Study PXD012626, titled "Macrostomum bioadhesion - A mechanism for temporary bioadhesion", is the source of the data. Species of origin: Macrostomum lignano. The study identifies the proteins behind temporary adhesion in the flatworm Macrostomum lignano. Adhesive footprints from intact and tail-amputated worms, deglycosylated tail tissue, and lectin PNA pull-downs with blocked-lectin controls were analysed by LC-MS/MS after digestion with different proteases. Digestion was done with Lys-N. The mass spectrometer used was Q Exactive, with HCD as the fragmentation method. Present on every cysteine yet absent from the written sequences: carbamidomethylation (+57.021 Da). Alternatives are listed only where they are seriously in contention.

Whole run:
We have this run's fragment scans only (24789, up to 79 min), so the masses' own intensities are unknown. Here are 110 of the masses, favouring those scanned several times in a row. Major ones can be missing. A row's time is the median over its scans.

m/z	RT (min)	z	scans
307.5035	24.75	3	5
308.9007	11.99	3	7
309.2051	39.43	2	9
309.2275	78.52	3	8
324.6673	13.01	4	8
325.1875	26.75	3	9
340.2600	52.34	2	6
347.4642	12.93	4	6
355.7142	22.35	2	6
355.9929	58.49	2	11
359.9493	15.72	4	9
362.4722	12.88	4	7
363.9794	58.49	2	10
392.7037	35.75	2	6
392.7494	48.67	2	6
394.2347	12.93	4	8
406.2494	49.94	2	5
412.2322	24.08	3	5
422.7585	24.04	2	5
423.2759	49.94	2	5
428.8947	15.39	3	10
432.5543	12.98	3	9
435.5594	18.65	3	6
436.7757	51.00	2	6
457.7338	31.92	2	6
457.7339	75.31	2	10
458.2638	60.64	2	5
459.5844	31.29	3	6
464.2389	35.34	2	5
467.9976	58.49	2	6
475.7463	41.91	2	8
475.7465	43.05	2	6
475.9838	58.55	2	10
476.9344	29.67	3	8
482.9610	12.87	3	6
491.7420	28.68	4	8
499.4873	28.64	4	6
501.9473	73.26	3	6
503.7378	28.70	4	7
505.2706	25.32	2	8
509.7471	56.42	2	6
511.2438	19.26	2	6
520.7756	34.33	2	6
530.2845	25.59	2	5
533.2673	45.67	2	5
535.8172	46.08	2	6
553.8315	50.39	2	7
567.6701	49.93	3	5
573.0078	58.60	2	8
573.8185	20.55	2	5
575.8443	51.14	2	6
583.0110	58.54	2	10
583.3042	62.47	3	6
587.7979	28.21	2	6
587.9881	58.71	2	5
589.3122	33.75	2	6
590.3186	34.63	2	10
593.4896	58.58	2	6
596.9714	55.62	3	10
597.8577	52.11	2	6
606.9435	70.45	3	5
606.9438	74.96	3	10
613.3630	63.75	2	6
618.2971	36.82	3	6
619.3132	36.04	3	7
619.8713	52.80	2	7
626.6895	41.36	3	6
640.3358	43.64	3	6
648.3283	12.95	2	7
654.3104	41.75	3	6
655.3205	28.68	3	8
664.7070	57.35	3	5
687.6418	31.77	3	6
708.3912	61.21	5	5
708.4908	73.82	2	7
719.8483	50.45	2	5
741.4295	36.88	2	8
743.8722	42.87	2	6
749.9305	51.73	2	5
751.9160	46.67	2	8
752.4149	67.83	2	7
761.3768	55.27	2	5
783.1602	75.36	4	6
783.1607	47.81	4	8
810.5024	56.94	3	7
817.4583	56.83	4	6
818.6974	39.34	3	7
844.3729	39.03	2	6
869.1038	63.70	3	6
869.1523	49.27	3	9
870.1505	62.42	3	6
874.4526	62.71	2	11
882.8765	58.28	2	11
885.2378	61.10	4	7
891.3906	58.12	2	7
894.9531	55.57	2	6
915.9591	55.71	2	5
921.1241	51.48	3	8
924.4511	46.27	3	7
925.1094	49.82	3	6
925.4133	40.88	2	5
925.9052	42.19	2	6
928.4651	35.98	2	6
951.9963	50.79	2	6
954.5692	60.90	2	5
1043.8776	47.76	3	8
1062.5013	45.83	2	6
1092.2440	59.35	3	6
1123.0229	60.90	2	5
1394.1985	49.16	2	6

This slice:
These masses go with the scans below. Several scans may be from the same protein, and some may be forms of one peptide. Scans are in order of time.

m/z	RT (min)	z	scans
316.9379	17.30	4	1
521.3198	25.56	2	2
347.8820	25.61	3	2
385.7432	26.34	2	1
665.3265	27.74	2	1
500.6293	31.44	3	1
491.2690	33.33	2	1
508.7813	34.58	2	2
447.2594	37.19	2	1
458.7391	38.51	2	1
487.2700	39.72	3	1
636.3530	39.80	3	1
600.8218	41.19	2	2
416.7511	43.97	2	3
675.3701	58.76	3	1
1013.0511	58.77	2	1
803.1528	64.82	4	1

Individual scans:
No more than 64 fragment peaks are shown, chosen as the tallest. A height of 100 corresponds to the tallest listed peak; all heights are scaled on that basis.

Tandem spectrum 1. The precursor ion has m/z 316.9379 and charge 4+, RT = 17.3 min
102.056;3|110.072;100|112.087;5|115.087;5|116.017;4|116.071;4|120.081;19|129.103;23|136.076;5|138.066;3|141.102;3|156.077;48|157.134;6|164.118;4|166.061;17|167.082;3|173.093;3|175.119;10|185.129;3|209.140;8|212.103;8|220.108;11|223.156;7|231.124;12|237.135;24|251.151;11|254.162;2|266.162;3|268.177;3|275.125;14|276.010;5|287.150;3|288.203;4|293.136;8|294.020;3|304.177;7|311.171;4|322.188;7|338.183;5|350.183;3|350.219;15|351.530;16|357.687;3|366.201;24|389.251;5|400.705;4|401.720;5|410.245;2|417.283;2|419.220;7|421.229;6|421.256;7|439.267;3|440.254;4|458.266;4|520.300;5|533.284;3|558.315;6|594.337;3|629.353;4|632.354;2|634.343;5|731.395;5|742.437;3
Candidate: IVHLAPNVKHH [0.99]
Source protein: CSP domain-containing protein (A0A1I8I4A0)
Annotation: imm(H) (110.07), y1-H2O (138.07), y1 (156.08), internal-LA-CO (157.13), internal-LA (185.13), internal-VH-CO (209.14), internal-PN (212.10), internal-HL-CO (223.16), internal-VH (237.14), internal-HL (251.15), internal-KH (266.16), y2-H2O (275.13), y2 (293.14), internal-PNV (311.17), internal-HLA (322.19), b3 (350.22), y9^3 (351.53), y6-NH3^2 (357.69), y6^2 (366.20), y7^2 (401.72), y3 (421.23), internal-VHLA (421.26), internal-PNVK (439.27), y8^2 (458.27), y4 (520.30), y5 (634.34), y6 (731.40)

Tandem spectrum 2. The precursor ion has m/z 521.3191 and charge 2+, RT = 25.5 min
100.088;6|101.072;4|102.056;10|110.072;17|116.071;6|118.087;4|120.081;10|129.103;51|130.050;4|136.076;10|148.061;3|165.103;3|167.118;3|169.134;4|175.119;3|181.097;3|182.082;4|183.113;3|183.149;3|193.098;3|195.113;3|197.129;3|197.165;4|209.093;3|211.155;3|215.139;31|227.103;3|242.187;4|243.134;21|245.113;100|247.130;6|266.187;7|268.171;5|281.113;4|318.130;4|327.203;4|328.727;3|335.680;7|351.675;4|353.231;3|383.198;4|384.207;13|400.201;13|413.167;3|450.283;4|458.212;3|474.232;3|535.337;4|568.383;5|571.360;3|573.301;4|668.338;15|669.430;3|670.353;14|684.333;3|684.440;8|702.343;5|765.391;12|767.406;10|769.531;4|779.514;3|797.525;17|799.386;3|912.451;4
Candidate: KTKGGVLLPE [0.90]
Source protein: 10 kDa heat shock protein, mitochondrial (BOX15_Mlig009160g1, A0A267GPG5)
Annotation: imm(E) (102.06), y1-H2O (130.05), y1 (148.06), y2-H2O (227.10), y2 (245.11), internal-GGVL (327.20), b6 (571.36), b7 (684.44), a8 (769.53), b8-H2O (779.51), b8 (797.53)

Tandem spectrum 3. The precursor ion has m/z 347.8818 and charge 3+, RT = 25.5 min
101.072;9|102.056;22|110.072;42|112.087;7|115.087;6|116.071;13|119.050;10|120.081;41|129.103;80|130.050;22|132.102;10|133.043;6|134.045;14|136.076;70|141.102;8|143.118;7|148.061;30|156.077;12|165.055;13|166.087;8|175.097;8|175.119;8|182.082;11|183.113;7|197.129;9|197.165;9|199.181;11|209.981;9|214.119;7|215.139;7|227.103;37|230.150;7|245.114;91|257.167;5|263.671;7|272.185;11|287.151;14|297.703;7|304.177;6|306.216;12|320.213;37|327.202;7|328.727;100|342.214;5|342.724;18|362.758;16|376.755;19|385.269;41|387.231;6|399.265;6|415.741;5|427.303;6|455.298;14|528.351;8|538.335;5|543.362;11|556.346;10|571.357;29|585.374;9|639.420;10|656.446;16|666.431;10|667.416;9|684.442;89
Same neutral mass as scan 2, at another charge and at about the same time. Recurring here: that scan's b6, b7, y1 and y2.
Candidate: KTKGGVLLPE [0.99]
Source protein: 10 kDa heat shock protein, mitochondrial (BOX15_Mlig009160g1, A0A267GPG5)
Annotation: imm(E) (102.06), y1-H2O (130.05), y1 (148.06), internal-GGV (214.12), y2-H2O (227.10), b2 (230.15), y2 (245.11), internal-GGVL (327.20), internal-KGGV (342.21), b7^2 (342.72), b8^2 (399.27), a6 (543.36), b6 (571.36), a7 (656.45), b7-H2O (666.43), b7-NH3 (667.42), b7 (684.44)

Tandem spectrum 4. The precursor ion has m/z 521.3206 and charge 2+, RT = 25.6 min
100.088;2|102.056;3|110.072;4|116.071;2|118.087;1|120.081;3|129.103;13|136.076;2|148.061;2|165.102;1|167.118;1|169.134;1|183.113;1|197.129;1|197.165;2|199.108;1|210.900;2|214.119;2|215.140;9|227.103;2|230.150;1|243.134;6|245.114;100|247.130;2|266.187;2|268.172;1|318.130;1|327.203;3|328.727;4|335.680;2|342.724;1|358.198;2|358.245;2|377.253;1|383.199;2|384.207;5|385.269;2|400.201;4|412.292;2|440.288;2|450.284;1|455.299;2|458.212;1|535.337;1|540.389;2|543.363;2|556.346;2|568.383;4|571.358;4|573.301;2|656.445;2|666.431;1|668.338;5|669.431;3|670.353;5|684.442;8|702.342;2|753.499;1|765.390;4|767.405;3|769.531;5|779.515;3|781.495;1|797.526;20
Same precursor as scan 2 and at about the same time. Recurring here: that scan's b6, b7, b8, y1 and y2.
Candidate: KTKGGVLLPE [0.99]
Source protein: 10 kDa heat shock protein, mitochondrial (BOX15_Mlig009160g1, A0A267GPG5)
Annotation: imm(E) (102.06), y1 (148.06), internal-GGV (214.12), y2-H2O (227.10), b2 (230.15), y2 (245.11), internal-GGVL (327.20), b7^2 (342.72), y3 (358.20), b3 (358.25), a6 (543.36), b6 (571.36), a7 (656.45), b7-H2O (666.43), b7 (684.44), a8 (769.53), b8-H2O (779.52), b8 (797.53)

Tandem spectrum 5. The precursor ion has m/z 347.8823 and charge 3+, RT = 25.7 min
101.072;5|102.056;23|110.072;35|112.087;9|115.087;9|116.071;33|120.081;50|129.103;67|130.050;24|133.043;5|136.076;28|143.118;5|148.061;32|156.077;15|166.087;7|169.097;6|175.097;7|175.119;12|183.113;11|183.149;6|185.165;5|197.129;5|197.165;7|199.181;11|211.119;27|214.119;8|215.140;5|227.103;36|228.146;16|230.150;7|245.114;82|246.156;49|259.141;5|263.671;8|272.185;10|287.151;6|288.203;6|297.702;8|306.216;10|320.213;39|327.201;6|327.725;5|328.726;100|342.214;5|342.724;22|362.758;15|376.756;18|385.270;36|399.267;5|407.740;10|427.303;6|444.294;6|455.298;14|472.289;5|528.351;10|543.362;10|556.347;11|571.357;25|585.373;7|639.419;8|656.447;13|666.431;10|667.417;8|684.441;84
The same neutral mass as scan 2, in a different charge state and at about the same time. Recurring here: that scan's b6, b7, y1 and y2.
Candidate: KTKGGVLLPE [0.99]
Source protein: 10 kDa heat shock protein, mitochondrial (BOX15_Mlig009160g1, A0A267GPG5)
Annotation: imm(E) (102.06), y1-H2O (130.05), y1 (148.06), internal-GGV (214.12), y2-H2O (227.10), b2 (230.15), y2 (245.11), internal-GGVL (327.20), internal-KGGV (342.21), b7^2 (342.72), b8^2 (399.27), a5 (444.29), b5 (472.29), a6 (543.36), b6 (571.36), a7 (656.45), b7-H2O (666.43), b7-NH3 (667.42), b7 (684.44)

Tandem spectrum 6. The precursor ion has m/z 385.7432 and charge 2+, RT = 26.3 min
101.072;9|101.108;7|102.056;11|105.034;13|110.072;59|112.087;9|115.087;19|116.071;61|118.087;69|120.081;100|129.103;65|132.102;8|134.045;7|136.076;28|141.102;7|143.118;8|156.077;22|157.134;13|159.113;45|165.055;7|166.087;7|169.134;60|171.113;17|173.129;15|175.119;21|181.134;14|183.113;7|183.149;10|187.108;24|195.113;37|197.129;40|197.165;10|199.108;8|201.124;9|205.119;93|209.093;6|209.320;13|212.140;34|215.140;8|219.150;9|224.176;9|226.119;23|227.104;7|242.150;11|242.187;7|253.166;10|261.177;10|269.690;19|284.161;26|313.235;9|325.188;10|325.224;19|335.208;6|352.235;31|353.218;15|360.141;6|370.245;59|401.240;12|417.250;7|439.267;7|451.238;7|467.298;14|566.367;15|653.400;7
Candidate: KIQPVSV [0.99]
Source protein: 10 kDa heat shock protein, mitochondrial (BOX15_Mlig009160g1, A0A267GPG5)
Annotation: imm(Q) (101.07), a1 (101.11), y1 (118.09), y2-H2O (187.11), y2 (205.12), b2-H2O (224.18), b2 (242.19), internal-PVS (284.16), internal-QPV (325.19), b3-H2O (352.24), b3-NH3 (353.22), b3 (370.25), y4 (401.24), b4 (467.30), b5 (566.37), b6 (653.40)

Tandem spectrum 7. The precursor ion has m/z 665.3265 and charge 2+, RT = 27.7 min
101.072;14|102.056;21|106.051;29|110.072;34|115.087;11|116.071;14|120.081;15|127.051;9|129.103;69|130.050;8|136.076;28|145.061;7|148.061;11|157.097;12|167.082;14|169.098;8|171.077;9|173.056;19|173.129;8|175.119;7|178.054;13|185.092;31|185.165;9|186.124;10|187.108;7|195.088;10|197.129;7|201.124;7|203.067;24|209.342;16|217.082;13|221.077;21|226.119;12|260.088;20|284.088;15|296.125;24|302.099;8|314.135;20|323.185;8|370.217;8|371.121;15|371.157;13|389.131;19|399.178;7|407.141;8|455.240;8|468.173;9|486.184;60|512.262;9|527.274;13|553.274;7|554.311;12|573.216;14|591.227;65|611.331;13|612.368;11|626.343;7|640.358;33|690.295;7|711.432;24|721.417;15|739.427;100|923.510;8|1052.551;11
Candidate: KGHGFIVPSEGDS [0.99]
Source protein: CSP domain-containing protein (A0A1I8I4A0)
Annotation: imm(E) (102.06), y1 (106.05), imm(H) (110.07), imm(F) (120.08), internal-GD-CO (145.06), internal-PS-CO (157.10), internal-PS-H2O (167.08), b2-NH3 (169.10), internal-GD (173.06), internal-PS (185.09), b2 (186.12), internal-GH (195.09), internal-VP (197.13), y2-H2O (203.07), internal-SE (217.08), y2 (221.08), y3-H2O (260.09), internal-EGD-H2O (284.09), internal-PSE-H2O (296.13), internal-EGD (302.10), internal-PSE (314.14), b3 (323.19), b7^2 (370.22), internal-PSEG (371.16), y4-H2O (389.13), internal-GHGF (399.18), y4 (407.14), internal-HGFI (455.24), internal-PSEGD (486.18), b5 (527.27), y6-H2O (573.22), y6 (591.23), b6 (640.36), y7 (690.30), a7 (711.43), b7-H2O (721.42), b7 (739.43), b9 (923.51), b10 (1052.55)

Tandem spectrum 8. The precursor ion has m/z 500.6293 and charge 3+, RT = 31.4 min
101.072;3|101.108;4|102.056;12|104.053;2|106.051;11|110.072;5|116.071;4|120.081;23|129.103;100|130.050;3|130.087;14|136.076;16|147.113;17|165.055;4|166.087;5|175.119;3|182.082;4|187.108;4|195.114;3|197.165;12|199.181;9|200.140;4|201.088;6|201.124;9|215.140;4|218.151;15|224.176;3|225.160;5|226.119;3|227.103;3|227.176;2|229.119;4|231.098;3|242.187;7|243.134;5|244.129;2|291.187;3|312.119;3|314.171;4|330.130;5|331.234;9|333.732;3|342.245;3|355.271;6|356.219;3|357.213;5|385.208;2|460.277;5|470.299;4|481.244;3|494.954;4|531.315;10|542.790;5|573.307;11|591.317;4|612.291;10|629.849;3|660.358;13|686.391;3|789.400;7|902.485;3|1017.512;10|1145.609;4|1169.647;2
Candidate: KLIKDLEEAELAK [0.99]
Source protein: Proteasome subunit alpha type (BOX15_Mlig000340g1, A0A267FAD8)
Annotation: a1 (101.11), imm(E) (102.06), y1-H2O (129.10), y1-NH3 (130.09), y1 (147.11), y2-H2O (200.14), y2-NH3 (201.12), y2 (218.15), b2-H2O (224.18), b2-NH3 (225.16), b2 (242.19), b5-NH3^2 (291.19), internal-EEA-H2O (312.12), internal-AEL (314.17), internal-EEA (330.13), y3 (331.23), b3 (355.27), internal-IKD (357.21), internal-AELA (385.21), y4 (460.28), internal-LIKD (470.30), precursor-NH3^3 (494.95), y5 (531.32), y10^2 (573.31), y11^2 (629.85), y6 (660.36), y12^2 (686.39), y7 (789.40), y8 (902.49), y9 (1017.51), y10 (1145.61), b10 (1169.65)

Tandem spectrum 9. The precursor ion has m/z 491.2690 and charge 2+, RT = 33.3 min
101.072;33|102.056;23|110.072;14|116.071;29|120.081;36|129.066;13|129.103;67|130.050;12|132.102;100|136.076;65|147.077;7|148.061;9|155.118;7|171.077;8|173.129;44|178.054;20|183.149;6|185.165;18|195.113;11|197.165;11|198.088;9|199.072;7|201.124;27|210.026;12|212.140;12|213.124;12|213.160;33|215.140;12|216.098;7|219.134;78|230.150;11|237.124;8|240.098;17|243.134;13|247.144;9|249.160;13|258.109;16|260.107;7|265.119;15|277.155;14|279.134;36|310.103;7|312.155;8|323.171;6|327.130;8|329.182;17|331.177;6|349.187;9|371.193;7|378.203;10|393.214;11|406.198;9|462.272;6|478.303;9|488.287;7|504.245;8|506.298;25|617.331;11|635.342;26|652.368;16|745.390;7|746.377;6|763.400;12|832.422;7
Candidate: KTYLEQSL [0.99]
Source protein: Prefoldin subunit 1 (BOX15_Mlig007696g2, A0A267GK96)
Annotation: imm(Q) (101.07), imm(E) (102.06), y1 (132.10), imm(Y) (136.08), y2-H2O (201.12), b2-H2O (212.14), b2-NH3 (213.12), y2 (219.13), b2 (230.15), y3-H2O (329.18), internal-LEQ (371.19), internal-TYL (378.20), b3 (393.21), internal-YLE (406.20), a4 (478.30), b4-H2O (488.29), b4 (506.30), b5-H2O (617.33), b5 (635.34), b6-H2O (745.39), b6-NH3 (746.38), b6 (763.40), b7-H2O (832.42)

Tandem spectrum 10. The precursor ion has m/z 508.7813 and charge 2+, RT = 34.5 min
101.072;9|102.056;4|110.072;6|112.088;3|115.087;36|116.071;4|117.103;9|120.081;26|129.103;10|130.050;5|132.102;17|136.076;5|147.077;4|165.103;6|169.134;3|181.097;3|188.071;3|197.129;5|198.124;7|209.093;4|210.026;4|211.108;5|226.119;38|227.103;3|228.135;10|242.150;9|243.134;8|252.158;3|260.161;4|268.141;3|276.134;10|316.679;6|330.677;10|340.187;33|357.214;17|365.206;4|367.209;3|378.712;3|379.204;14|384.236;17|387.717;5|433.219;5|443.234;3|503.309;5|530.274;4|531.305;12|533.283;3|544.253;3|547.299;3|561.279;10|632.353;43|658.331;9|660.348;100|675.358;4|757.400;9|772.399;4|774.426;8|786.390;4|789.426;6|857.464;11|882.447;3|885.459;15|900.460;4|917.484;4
Candidate: VQRFEPQL [0.99]
Source protein: 10 kDa heat shock protein, mitochondrial (BOX15_Mlig009160g1, A0A267GPG5)
Annotation: imm(Q) (101.07), imm(E) (102.06), imm(R-NH3) (112.09), imm(F) (120.08), y1 (132.10), internal-PQ-CO (198.12), internal-EP-H2O (209.09), b2-NH3 (211.11), internal-PQ (226.12), internal-EP (227.10), b2 (228.14), y2-H2O (242.15), y2-NH3 (243.13), y2 (260.16), b5^2 (330.68), y3-NH3 (340.19), y3 (357.21), b3-NH3 (367.21), b6^2 (379.20), b3 (384.24), internal-RFE (433.22), b7^2 (443.23), a4 (503.31), internal-RFEP (530.27), b4 (531.31), internal-QRFE (561.28), a5 (632.35), b5 (660.35), b6 (757.40), y6-NH3 (772.40), y6 (789.43), a7 (857.46), b7 (885.46), y7-NH3 (900.46), y7 (917.48)

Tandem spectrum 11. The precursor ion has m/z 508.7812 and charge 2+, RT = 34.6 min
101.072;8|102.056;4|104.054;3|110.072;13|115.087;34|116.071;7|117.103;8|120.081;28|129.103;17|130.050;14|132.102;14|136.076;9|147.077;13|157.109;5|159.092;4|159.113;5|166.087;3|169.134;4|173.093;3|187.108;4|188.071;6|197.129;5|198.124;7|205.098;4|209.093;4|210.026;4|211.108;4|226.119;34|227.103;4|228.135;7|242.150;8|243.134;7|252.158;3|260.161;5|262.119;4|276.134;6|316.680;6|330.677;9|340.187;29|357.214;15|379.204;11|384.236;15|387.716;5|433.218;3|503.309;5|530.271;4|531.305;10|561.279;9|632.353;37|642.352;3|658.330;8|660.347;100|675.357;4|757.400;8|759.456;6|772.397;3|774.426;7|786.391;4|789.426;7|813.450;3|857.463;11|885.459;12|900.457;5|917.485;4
Same precursor as scan 10 and at about the same time. The peaks in common include that scan's b6, b6^2, b7, y1, y2, y3, y6 and y7.
Candidate: VQRFEPQL [0.99]
Source protein: 10 kDa heat shock protein, mitochondrial (BOX15_Mlig009160g1, A0A267GPG5)
Annotation: imm(Q) (101.07), imm(E) (102.06), imm(F) (120.08), y1 (132.10), internal-PQ-CO (198.12), internal-EP-H2O (209.09), b2-NH3 (211.11), internal-PQ (226.12), internal-EP (227.10), b2 (228.14), y2-H2O (242.15), y2-NH3 (243.13), y2 (260.16), b5^2 (330.68), y3-NH3 (340.19), y3 (357.21), b6^2 (379.20), b3 (384.24), internal-RFE (433.22), a4 (503.31), internal-RFEP (530.27), b4 (531.31), internal-QRFE (561.28), a5 (632.35), b5 (660.35), b6 (757.40), y6-NH3 (772.40), y6 (789.43), a7 (857.46), b7 (885.46), y7-NH3 (900.46), y7 (917.49)

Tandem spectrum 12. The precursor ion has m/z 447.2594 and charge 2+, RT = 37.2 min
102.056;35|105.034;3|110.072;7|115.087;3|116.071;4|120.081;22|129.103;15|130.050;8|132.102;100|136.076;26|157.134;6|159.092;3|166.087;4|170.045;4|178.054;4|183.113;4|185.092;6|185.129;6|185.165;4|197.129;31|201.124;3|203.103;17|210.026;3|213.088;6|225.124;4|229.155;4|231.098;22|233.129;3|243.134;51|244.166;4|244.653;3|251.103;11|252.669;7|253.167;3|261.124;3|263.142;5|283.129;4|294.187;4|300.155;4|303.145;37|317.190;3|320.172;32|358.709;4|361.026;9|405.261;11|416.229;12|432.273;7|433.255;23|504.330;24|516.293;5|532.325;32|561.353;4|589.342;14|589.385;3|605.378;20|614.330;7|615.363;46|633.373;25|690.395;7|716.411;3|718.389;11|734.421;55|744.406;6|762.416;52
Candidate: no peptide assigned

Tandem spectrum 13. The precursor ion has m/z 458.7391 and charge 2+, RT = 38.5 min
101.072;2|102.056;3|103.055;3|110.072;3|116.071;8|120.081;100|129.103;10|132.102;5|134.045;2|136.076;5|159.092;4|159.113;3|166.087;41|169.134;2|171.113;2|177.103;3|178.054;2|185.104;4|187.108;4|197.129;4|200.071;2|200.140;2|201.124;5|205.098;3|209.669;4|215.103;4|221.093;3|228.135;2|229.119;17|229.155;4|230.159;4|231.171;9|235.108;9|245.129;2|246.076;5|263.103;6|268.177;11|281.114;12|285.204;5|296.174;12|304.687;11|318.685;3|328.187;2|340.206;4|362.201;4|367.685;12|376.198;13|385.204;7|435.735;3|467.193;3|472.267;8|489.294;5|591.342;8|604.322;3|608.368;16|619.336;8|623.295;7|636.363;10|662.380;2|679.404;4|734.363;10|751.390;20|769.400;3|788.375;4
Candidate: KRFGFDF [0.99]
Source protein: inositol-1,4-bisphosphate 1-phosphatase (A0A1I8HXH1)
Annotation: imm(F) (120.08), y1 (166.09), internal-FG-CO (177.10), internal-FG (205.10), y2-H2O (263.10), b2-NH3 (268.18), y2 (281.11), b2 (285.20), b5^2 (318.69), b6-NH3^2 (367.69), b6^2 (376.20), y4-H2O (467.19), b4-NH3 (472.27), b4 (489.29), a5 (608.37), b5-NH3 (619.34), b5 (636.36), b6-NH3 (734.36), b6 (751.39), y6 (788.38)

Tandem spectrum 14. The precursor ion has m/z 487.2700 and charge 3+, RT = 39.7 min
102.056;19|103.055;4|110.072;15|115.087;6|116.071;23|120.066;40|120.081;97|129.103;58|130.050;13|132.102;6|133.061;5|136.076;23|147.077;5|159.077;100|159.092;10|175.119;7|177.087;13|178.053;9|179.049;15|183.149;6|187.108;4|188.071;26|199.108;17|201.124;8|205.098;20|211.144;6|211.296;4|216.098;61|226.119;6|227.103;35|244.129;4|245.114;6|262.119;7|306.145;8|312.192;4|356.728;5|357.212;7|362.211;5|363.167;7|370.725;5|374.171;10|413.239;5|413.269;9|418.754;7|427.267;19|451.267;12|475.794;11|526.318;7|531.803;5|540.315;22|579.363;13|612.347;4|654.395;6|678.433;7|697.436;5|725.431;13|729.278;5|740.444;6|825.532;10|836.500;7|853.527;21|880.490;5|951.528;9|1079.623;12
Candidate: KAGDRVLLPEFGGT [0.90]
Source protein: 10 kDa heat shock protein, mitochondrial (BOX15_Mlig009160g1, A0A267GPG5)
Annotation: y1-H2O (102.06), y1 (120.07), imm(F) (120.08), y2-H2O (159.08), y2 (177.09), internal-LP-CO (183.15), internal-PE-CO (199.11), internal-FG (205.10), internal-LP (211.14), y3-H2O (216.10), internal-PE (227.10), internal-FGG (262.12), b7-NH3^2 (362.21), y4-H2O (363.17), b7^2 (370.73), internal-PEF (374.17), b8-NH3^2 (418.75), b8^2 (427.27), b9^2 (475.79), b10-NH3^2 (531.80), b10^2 (540.32), b7 (740.44), a8 (825.53), b8-NH3 (836.50), b8 (853.53), b10 (1079.62)

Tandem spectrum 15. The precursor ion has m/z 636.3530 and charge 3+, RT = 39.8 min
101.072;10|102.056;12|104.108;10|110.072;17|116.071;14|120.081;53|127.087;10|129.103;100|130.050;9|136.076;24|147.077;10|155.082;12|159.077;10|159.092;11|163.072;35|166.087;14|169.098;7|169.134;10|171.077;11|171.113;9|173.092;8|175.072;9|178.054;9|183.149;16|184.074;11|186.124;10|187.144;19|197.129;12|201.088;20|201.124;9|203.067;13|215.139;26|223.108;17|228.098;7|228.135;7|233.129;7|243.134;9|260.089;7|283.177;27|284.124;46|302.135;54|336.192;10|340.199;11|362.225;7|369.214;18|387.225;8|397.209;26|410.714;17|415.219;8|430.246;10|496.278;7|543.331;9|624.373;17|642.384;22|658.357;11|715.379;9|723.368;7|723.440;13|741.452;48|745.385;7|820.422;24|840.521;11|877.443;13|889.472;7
Candidate: KVLEATVVSTGPGKFLDSG at M+2 [0.90]
Source protein: 10 kDa heat shock protein, mitochondrial (BOX15_Mlig009160g1, A0A267GPG5)
Annotation: imm(E) (102.06), imm(F) (120.08), y2 (163.07), y3-H2O (260.09), internal-PGK (283.18), internal-EAT-H2O (284.12), internal-EAT (302.14), internal-GPGK (340.20), b7-H2O^2 (362.23), internal-TVVS (387.23), y8^2 (410.71), internal-LEAT (415.22), internal-PGKF (430.25), internal-PGKFL (543.33), b6-H2O (624.37), b6 (642.38), internal-PGKFLD (658.36), y7 (723.37), b7-H2O (723.44), b7 (741.45), y8 (820.42), b8 (840.52), y9 (877.44)

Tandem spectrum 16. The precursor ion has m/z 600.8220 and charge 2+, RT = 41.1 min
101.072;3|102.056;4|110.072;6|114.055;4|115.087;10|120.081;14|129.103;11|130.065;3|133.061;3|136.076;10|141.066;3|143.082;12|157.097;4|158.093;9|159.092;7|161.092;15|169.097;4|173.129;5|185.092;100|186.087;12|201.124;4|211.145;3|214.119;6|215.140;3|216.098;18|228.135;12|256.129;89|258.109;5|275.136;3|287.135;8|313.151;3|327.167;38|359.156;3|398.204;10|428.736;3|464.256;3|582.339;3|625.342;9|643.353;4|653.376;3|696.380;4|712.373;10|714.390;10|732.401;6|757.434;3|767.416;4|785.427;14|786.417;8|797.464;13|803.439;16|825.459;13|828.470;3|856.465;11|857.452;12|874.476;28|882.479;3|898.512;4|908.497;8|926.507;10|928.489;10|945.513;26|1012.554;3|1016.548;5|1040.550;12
Candidate: [+42.0106]-AAAAAARSITNAA [0.99]
Source protein: 10 kDa heat shock protein, mitochondrial (BOX15_Mlig009160g1, A0A267GPG5)
Annotation: b1 (114.06), y2-H2O (143.08), a2 (157.10), internal-NA-CO (158.09), y2 (161.09), internal-SI-CO (173.13), b2 (185.09), internal-NA (186.09), internal-SI (201.12), internal-AAA (214.12), internal-IT (215.14), internal-TN (216.10), a3 (228.14), b3 (256.13), y3-NH3 (258.11), y3 (275.14), internal-TNA (287.14), b4 (327.17), y4-NH3 (359.16), b5 (398.20), y9-H2O^2 (428.74), y10-H2O^2 (464.26), b7 (625.34), b8 (712.37), y7-H2O (714.39), y7 (732.40), y8-H2O (785.43), y8-NH3 (786.42), a9 (797.46), y8 (803.44), b9 (825.46), y9-H2O (856.47), y9-NH3 (857.45), y9 (874.48), a10 (898.51), b10-H2O (908.50), b10 (926.51), y10-NH3 (928.49), y10 (945.51), a11 (1012.55), y11 (1016.55), b11 (1040.55)

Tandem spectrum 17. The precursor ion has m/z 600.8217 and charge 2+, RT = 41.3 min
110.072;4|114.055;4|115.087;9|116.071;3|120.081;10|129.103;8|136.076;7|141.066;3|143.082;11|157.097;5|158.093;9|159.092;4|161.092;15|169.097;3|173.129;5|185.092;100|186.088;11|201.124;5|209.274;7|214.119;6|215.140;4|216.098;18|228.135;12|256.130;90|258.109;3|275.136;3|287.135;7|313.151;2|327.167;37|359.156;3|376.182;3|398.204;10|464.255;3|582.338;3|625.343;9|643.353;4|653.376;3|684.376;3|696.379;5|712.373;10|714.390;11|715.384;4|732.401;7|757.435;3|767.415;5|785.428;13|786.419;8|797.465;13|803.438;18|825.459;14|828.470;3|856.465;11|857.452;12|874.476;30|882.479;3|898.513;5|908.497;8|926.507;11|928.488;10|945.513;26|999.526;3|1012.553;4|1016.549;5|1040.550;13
Same precursor as scan 16 and at about the same time. The peaks in common include that scan's b11, y2, y3, y7, y8, y9, y10 and y11.
Candidate: [+42.0106]-AAAAAARSITNAA [0.99]
Source protein: 10 kDa heat shock protein, mitochondrial (BOX15_Mlig009160g1, A0A267GPG5)
Annotation: b1 (114.06), y2-H2O (143.08), a2 (157.10), internal-NA-CO (158.09), y2 (161.09), internal-SI-CO (173.13), b2 (185.09), internal-NA (186.09), internal-SI (201.12), internal-AAA (214.12), internal-IT (215.14), internal-TN (216.10), a3 (228.14), b3 (256.13), y3-NH3 (258.11), y3 (275.14), internal-TNA (287.14), b4 (327.17), y4-NH3 (359.16), y4 (376.18), b5 (398.20), y10-H2O^2 (464.26), b7 (625.34), a8 (684.38), b8 (712.37), y7-H2O (714.39), y7 (732.40), y8-H2O (785.43), y8-NH3 (786.42), a9 (797.47), y8 (803.44), b9 (825.46), y9-H2O (856.47), y9-NH3 (857.45), y9 (874.48), a10 (898.51), b10-H2O (908.50), b10 (926.51), y10-NH3 (928.49), y10 (945.51), y11-NH3 (999.53), a11 (1012.55), y11 (1016.55), b11 (1040.55)

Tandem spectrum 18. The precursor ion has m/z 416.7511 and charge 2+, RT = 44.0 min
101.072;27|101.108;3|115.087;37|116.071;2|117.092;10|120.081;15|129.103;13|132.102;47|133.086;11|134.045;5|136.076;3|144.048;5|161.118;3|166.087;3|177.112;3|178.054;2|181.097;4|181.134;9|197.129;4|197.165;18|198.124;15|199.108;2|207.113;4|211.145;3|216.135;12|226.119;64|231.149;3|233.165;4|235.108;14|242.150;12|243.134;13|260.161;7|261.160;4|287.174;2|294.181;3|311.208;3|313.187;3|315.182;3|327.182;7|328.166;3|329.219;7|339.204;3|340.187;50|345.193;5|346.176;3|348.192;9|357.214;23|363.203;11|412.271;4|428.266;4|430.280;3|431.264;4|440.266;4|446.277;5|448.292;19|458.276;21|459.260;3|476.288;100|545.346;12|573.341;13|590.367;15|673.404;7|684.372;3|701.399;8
Candidate: KSFLPQL [0.99]
Source protein: 10 kDa heat shock protein, mitochondrial (BOX15_Mlig009160g1, A0A267GPG5)
Annotation: imm(Q) (101.07), a1 (101.11), imm(F) (120.08), y1 (132.10), b2-H2O (198.12), b2-NH3 (199.11), internal-SF-CO (207.11), internal-LP (211.15), b2 (216.14), internal-PQ (226.12), internal-FL-CO (233.17), internal-SF (235.11), y2-H2O (242.15), y2-NH3 (243.13), y2 (260.16), internal-FL (261.16), b5^2 (287.17), y3-H2O (339.20), y3-NH3 (340.19), b3-H2O (345.19), b3-NH3 (346.18), internal-SFL (348.19), y3 (357.21), b3 (363.20), a4 (448.29), b4-H2O (458.28), b4-NH3 (459.26), b4 (476.29), a5 (545.35), b5 (573.34), a6 (673.40), b6-NH3 (684.37), b6 (701.40)

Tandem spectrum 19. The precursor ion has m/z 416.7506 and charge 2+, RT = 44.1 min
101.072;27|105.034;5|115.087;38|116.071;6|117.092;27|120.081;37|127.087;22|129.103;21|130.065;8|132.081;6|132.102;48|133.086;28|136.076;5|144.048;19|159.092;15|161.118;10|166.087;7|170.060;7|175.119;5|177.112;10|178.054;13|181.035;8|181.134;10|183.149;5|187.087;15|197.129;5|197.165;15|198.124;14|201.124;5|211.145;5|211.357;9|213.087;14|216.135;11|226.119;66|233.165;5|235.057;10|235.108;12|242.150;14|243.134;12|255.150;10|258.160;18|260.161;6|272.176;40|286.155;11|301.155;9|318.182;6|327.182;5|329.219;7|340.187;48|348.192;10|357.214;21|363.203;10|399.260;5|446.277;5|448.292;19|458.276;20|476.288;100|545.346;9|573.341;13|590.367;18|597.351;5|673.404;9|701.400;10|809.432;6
The same precursor as scan 18 and at about the same time. Shared peaks include scan 18's b2, b3, b4, b5, b6, y1, y2 and y3.
Candidate: KSFLPQL [0.99]
Source protein: 10 kDa heat shock protein, mitochondrial (BOX15_Mlig009160g1, A0A267GPG5)
Annotation: imm(Q) (101.07), imm(F) (120.08), y1 (132.10), b2-H2O (198.12), b2 (216.14), y2-H2O (242.15), y2-NH3 (243.13), y2 (260.16), y3-NH3 (340.19), internal-SFL (348.19), y3 (357.21), b3 (363.20), a4 (448.29), b4-H2O (458.28), b4 (476.29), a5 (545.35), b5 (573.34), a6 (673.40), b6 (701.40)

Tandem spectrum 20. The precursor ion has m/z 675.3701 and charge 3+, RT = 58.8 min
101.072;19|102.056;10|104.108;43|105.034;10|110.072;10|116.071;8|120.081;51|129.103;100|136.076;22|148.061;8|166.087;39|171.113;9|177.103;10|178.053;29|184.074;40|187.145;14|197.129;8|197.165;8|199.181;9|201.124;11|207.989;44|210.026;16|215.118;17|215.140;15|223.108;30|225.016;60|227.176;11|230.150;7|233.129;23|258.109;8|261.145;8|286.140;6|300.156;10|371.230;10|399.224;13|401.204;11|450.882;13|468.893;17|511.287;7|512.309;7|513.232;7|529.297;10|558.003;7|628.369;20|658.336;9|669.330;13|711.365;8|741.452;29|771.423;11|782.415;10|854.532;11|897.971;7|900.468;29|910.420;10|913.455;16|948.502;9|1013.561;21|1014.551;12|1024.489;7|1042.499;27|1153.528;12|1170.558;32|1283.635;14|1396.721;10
Candidate: KTLADVLIQEMIRHDLE [0.99]
Source protein: inositol-1,4-bisphosphate 1-phosphatase (A0A1I8HXH1)
Annotation: imm(Q) (101.07), imm(E) (102.06), imm(H) (110.07), y1 (148.06), b2 (230.15), y2 (261.15), internal-ADV (286.14), internal-LAD (300.16), b7^2 (371.23), internal-LADV (399.22), internal-TLAD (401.20), b5-H2O (511.29), y4 (513.23), b5 (529.30), b6 (628.37), y5 (669.33), b7 (741.45), y6 (782.42), b8 (854.53), y15^2 (897.97), y7 (913.46), y16^2 (948.50), y8-H2O (1024.49), y8 (1042.50), y9-NH3 (1153.53), y9 (1170.56), y10 (1283.64), y11 (1396.72)

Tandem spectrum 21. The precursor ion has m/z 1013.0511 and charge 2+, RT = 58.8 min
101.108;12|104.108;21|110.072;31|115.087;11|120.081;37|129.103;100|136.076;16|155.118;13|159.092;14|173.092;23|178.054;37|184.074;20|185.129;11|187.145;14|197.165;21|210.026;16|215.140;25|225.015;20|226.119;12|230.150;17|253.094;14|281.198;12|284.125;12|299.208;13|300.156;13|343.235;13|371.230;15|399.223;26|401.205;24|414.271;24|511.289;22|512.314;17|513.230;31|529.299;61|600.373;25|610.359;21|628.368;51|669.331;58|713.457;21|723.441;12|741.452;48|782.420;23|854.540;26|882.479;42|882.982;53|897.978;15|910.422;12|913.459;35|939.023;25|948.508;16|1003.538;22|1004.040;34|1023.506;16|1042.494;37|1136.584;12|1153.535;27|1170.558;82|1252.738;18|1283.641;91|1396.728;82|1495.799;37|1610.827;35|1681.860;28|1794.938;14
Candidate: KTLADVLIQEMIRHDLE at M+1 [0.99]
Source protein: inositol-1,4-bisphosphate 1-phosphatase (A0A1I8HXH1)
Annotation: a1 (101.11), imm(H) (110.07), internal-LA (185.13), internal-TL-CO (187.15), internal-TL (215.14), b2 (230.15), internal-HD (253.09), internal-LAD (300.16), b3 (343.24), internal-LADV (399.22), internal-TLAD (401.21), b4 (414.27), b5-H2O (511.29), y4 (513.23), b5 (529.30), a6 (600.37), b6-H2O (610.36), b6 (628.37), y5 (669.33), a7 (713.46), b7-H2O (723.44), b7 (741.45), y6 (782.42), b8 (854.54), b15^2 (882.48), b15^2 M+1 (882.98), y15^2 (897.98), y7 (913.46), b16^2 (939.02), y16^2 (948.51), precursor-H2O^2 (1003.54), precursor-NH3^2 (1004.04), y8 (1042.49), y9-NH3 (1153.54), y9 (1170.56), y10 (1283.64), y11 (1396.73), y12 (1495.80), y13 (1610.83), y14 (1681.86), y15 (1794.94)

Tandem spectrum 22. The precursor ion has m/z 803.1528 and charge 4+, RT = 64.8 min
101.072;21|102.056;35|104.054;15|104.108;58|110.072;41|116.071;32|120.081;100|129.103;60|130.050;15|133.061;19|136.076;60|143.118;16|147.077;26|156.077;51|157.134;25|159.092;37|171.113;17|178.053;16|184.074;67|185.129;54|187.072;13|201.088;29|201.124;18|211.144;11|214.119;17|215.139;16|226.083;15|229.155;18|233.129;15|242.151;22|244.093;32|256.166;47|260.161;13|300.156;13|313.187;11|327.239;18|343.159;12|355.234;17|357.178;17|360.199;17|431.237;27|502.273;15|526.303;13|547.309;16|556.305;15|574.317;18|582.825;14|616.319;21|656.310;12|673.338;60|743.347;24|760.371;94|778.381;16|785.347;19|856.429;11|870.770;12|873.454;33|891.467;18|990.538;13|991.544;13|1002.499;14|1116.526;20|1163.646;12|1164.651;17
Candidate: no reliable match

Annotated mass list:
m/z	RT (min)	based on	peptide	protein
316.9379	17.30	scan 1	IVHLAPNVKHH	CSP domain-containing protein (A0A1I8I4A0)
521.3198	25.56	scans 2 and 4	KTKGGVLLPE	10 kDa heat shock protein, mitochondrial (A0A267GPG5)
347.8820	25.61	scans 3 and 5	KTKGGVLLPE	10 kDa heat shock protein, mitochondrial (A0A267GPG5)
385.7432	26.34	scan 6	KIQPVSV	10 kDa heat shock protein, mitochondrial (A0A267GPG5)
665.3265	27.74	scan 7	KGHGFIVPSEGDS	CSP domain-containing protein (A0A1I8I4A0)
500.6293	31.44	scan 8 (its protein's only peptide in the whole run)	KLIKDLEEAELAK	Proteasome subunit alpha type (A0A267FAD8) (rests on one peptide)
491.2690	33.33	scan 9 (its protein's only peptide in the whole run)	KTYLEQSL	Prefoldin subunit 1 (A0A267GK96) (rests on one peptide)
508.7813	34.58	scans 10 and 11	VQRFEPQL	10 kDa heat shock protein, mitochondrial (A0A267GPG5)
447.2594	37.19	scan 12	unknown	-
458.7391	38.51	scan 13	KRFGFDF	inositol-1,4-bisphosphate 1-phosphatase (A0A1I8HXH1)
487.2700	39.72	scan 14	KAGDRVLLPEFGGT	10 kDa heat shock protein, mitochondrial (A0A267GPG5)
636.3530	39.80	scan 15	KVLEATVVSTGPGKFLDSG at M+2	10 kDa heat shock protein, mitochondrial (A0A267GPG5)
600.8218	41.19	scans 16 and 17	[+42.0106]-AAAAAARSITNAA	10 kDa heat shock protein, mitochondrial (A0A267GPG5)
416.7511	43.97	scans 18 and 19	KSFLPQL	10 kDa heat shock protein, mitochondrial (A0A267GPG5)
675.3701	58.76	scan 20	KTLADVLIQEMIRHDLE	inositol-1,4-bisphosphate 1-phosphatase (A0A1I8HXH1)
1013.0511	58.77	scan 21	KTLADVLIQEMIRHDLE at M+1	inositol-1,4-bisphosphate 1-phosphatase (A0A1I8HXH1)
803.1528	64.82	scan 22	unknown	-

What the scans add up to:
- Scans 1 and 7: 2 peptides of CSP domain-containing protein (A0A1I8I4A0). These scans cover residues 64-76 and 120-130 of its 138 residues.
- Scans 2, 3, 4, 5, 6, 10, 11, 14, 15, 16, 17, 18 and 19: 7 peptides of 10 kDa heat shock protein, mitochondrial (BOX15_Mlig009160g1, A0A267GPG5). These scans cover residues 2-21, 26-43 and 48-87 of its 110 residues.
- Scans 13, 20 and 21: 2 peptides of inositol-1,4-bisphosphate 1-phosphatase (A0A1I8HXH1). These scans cover residues 90-113 of its 431 residues.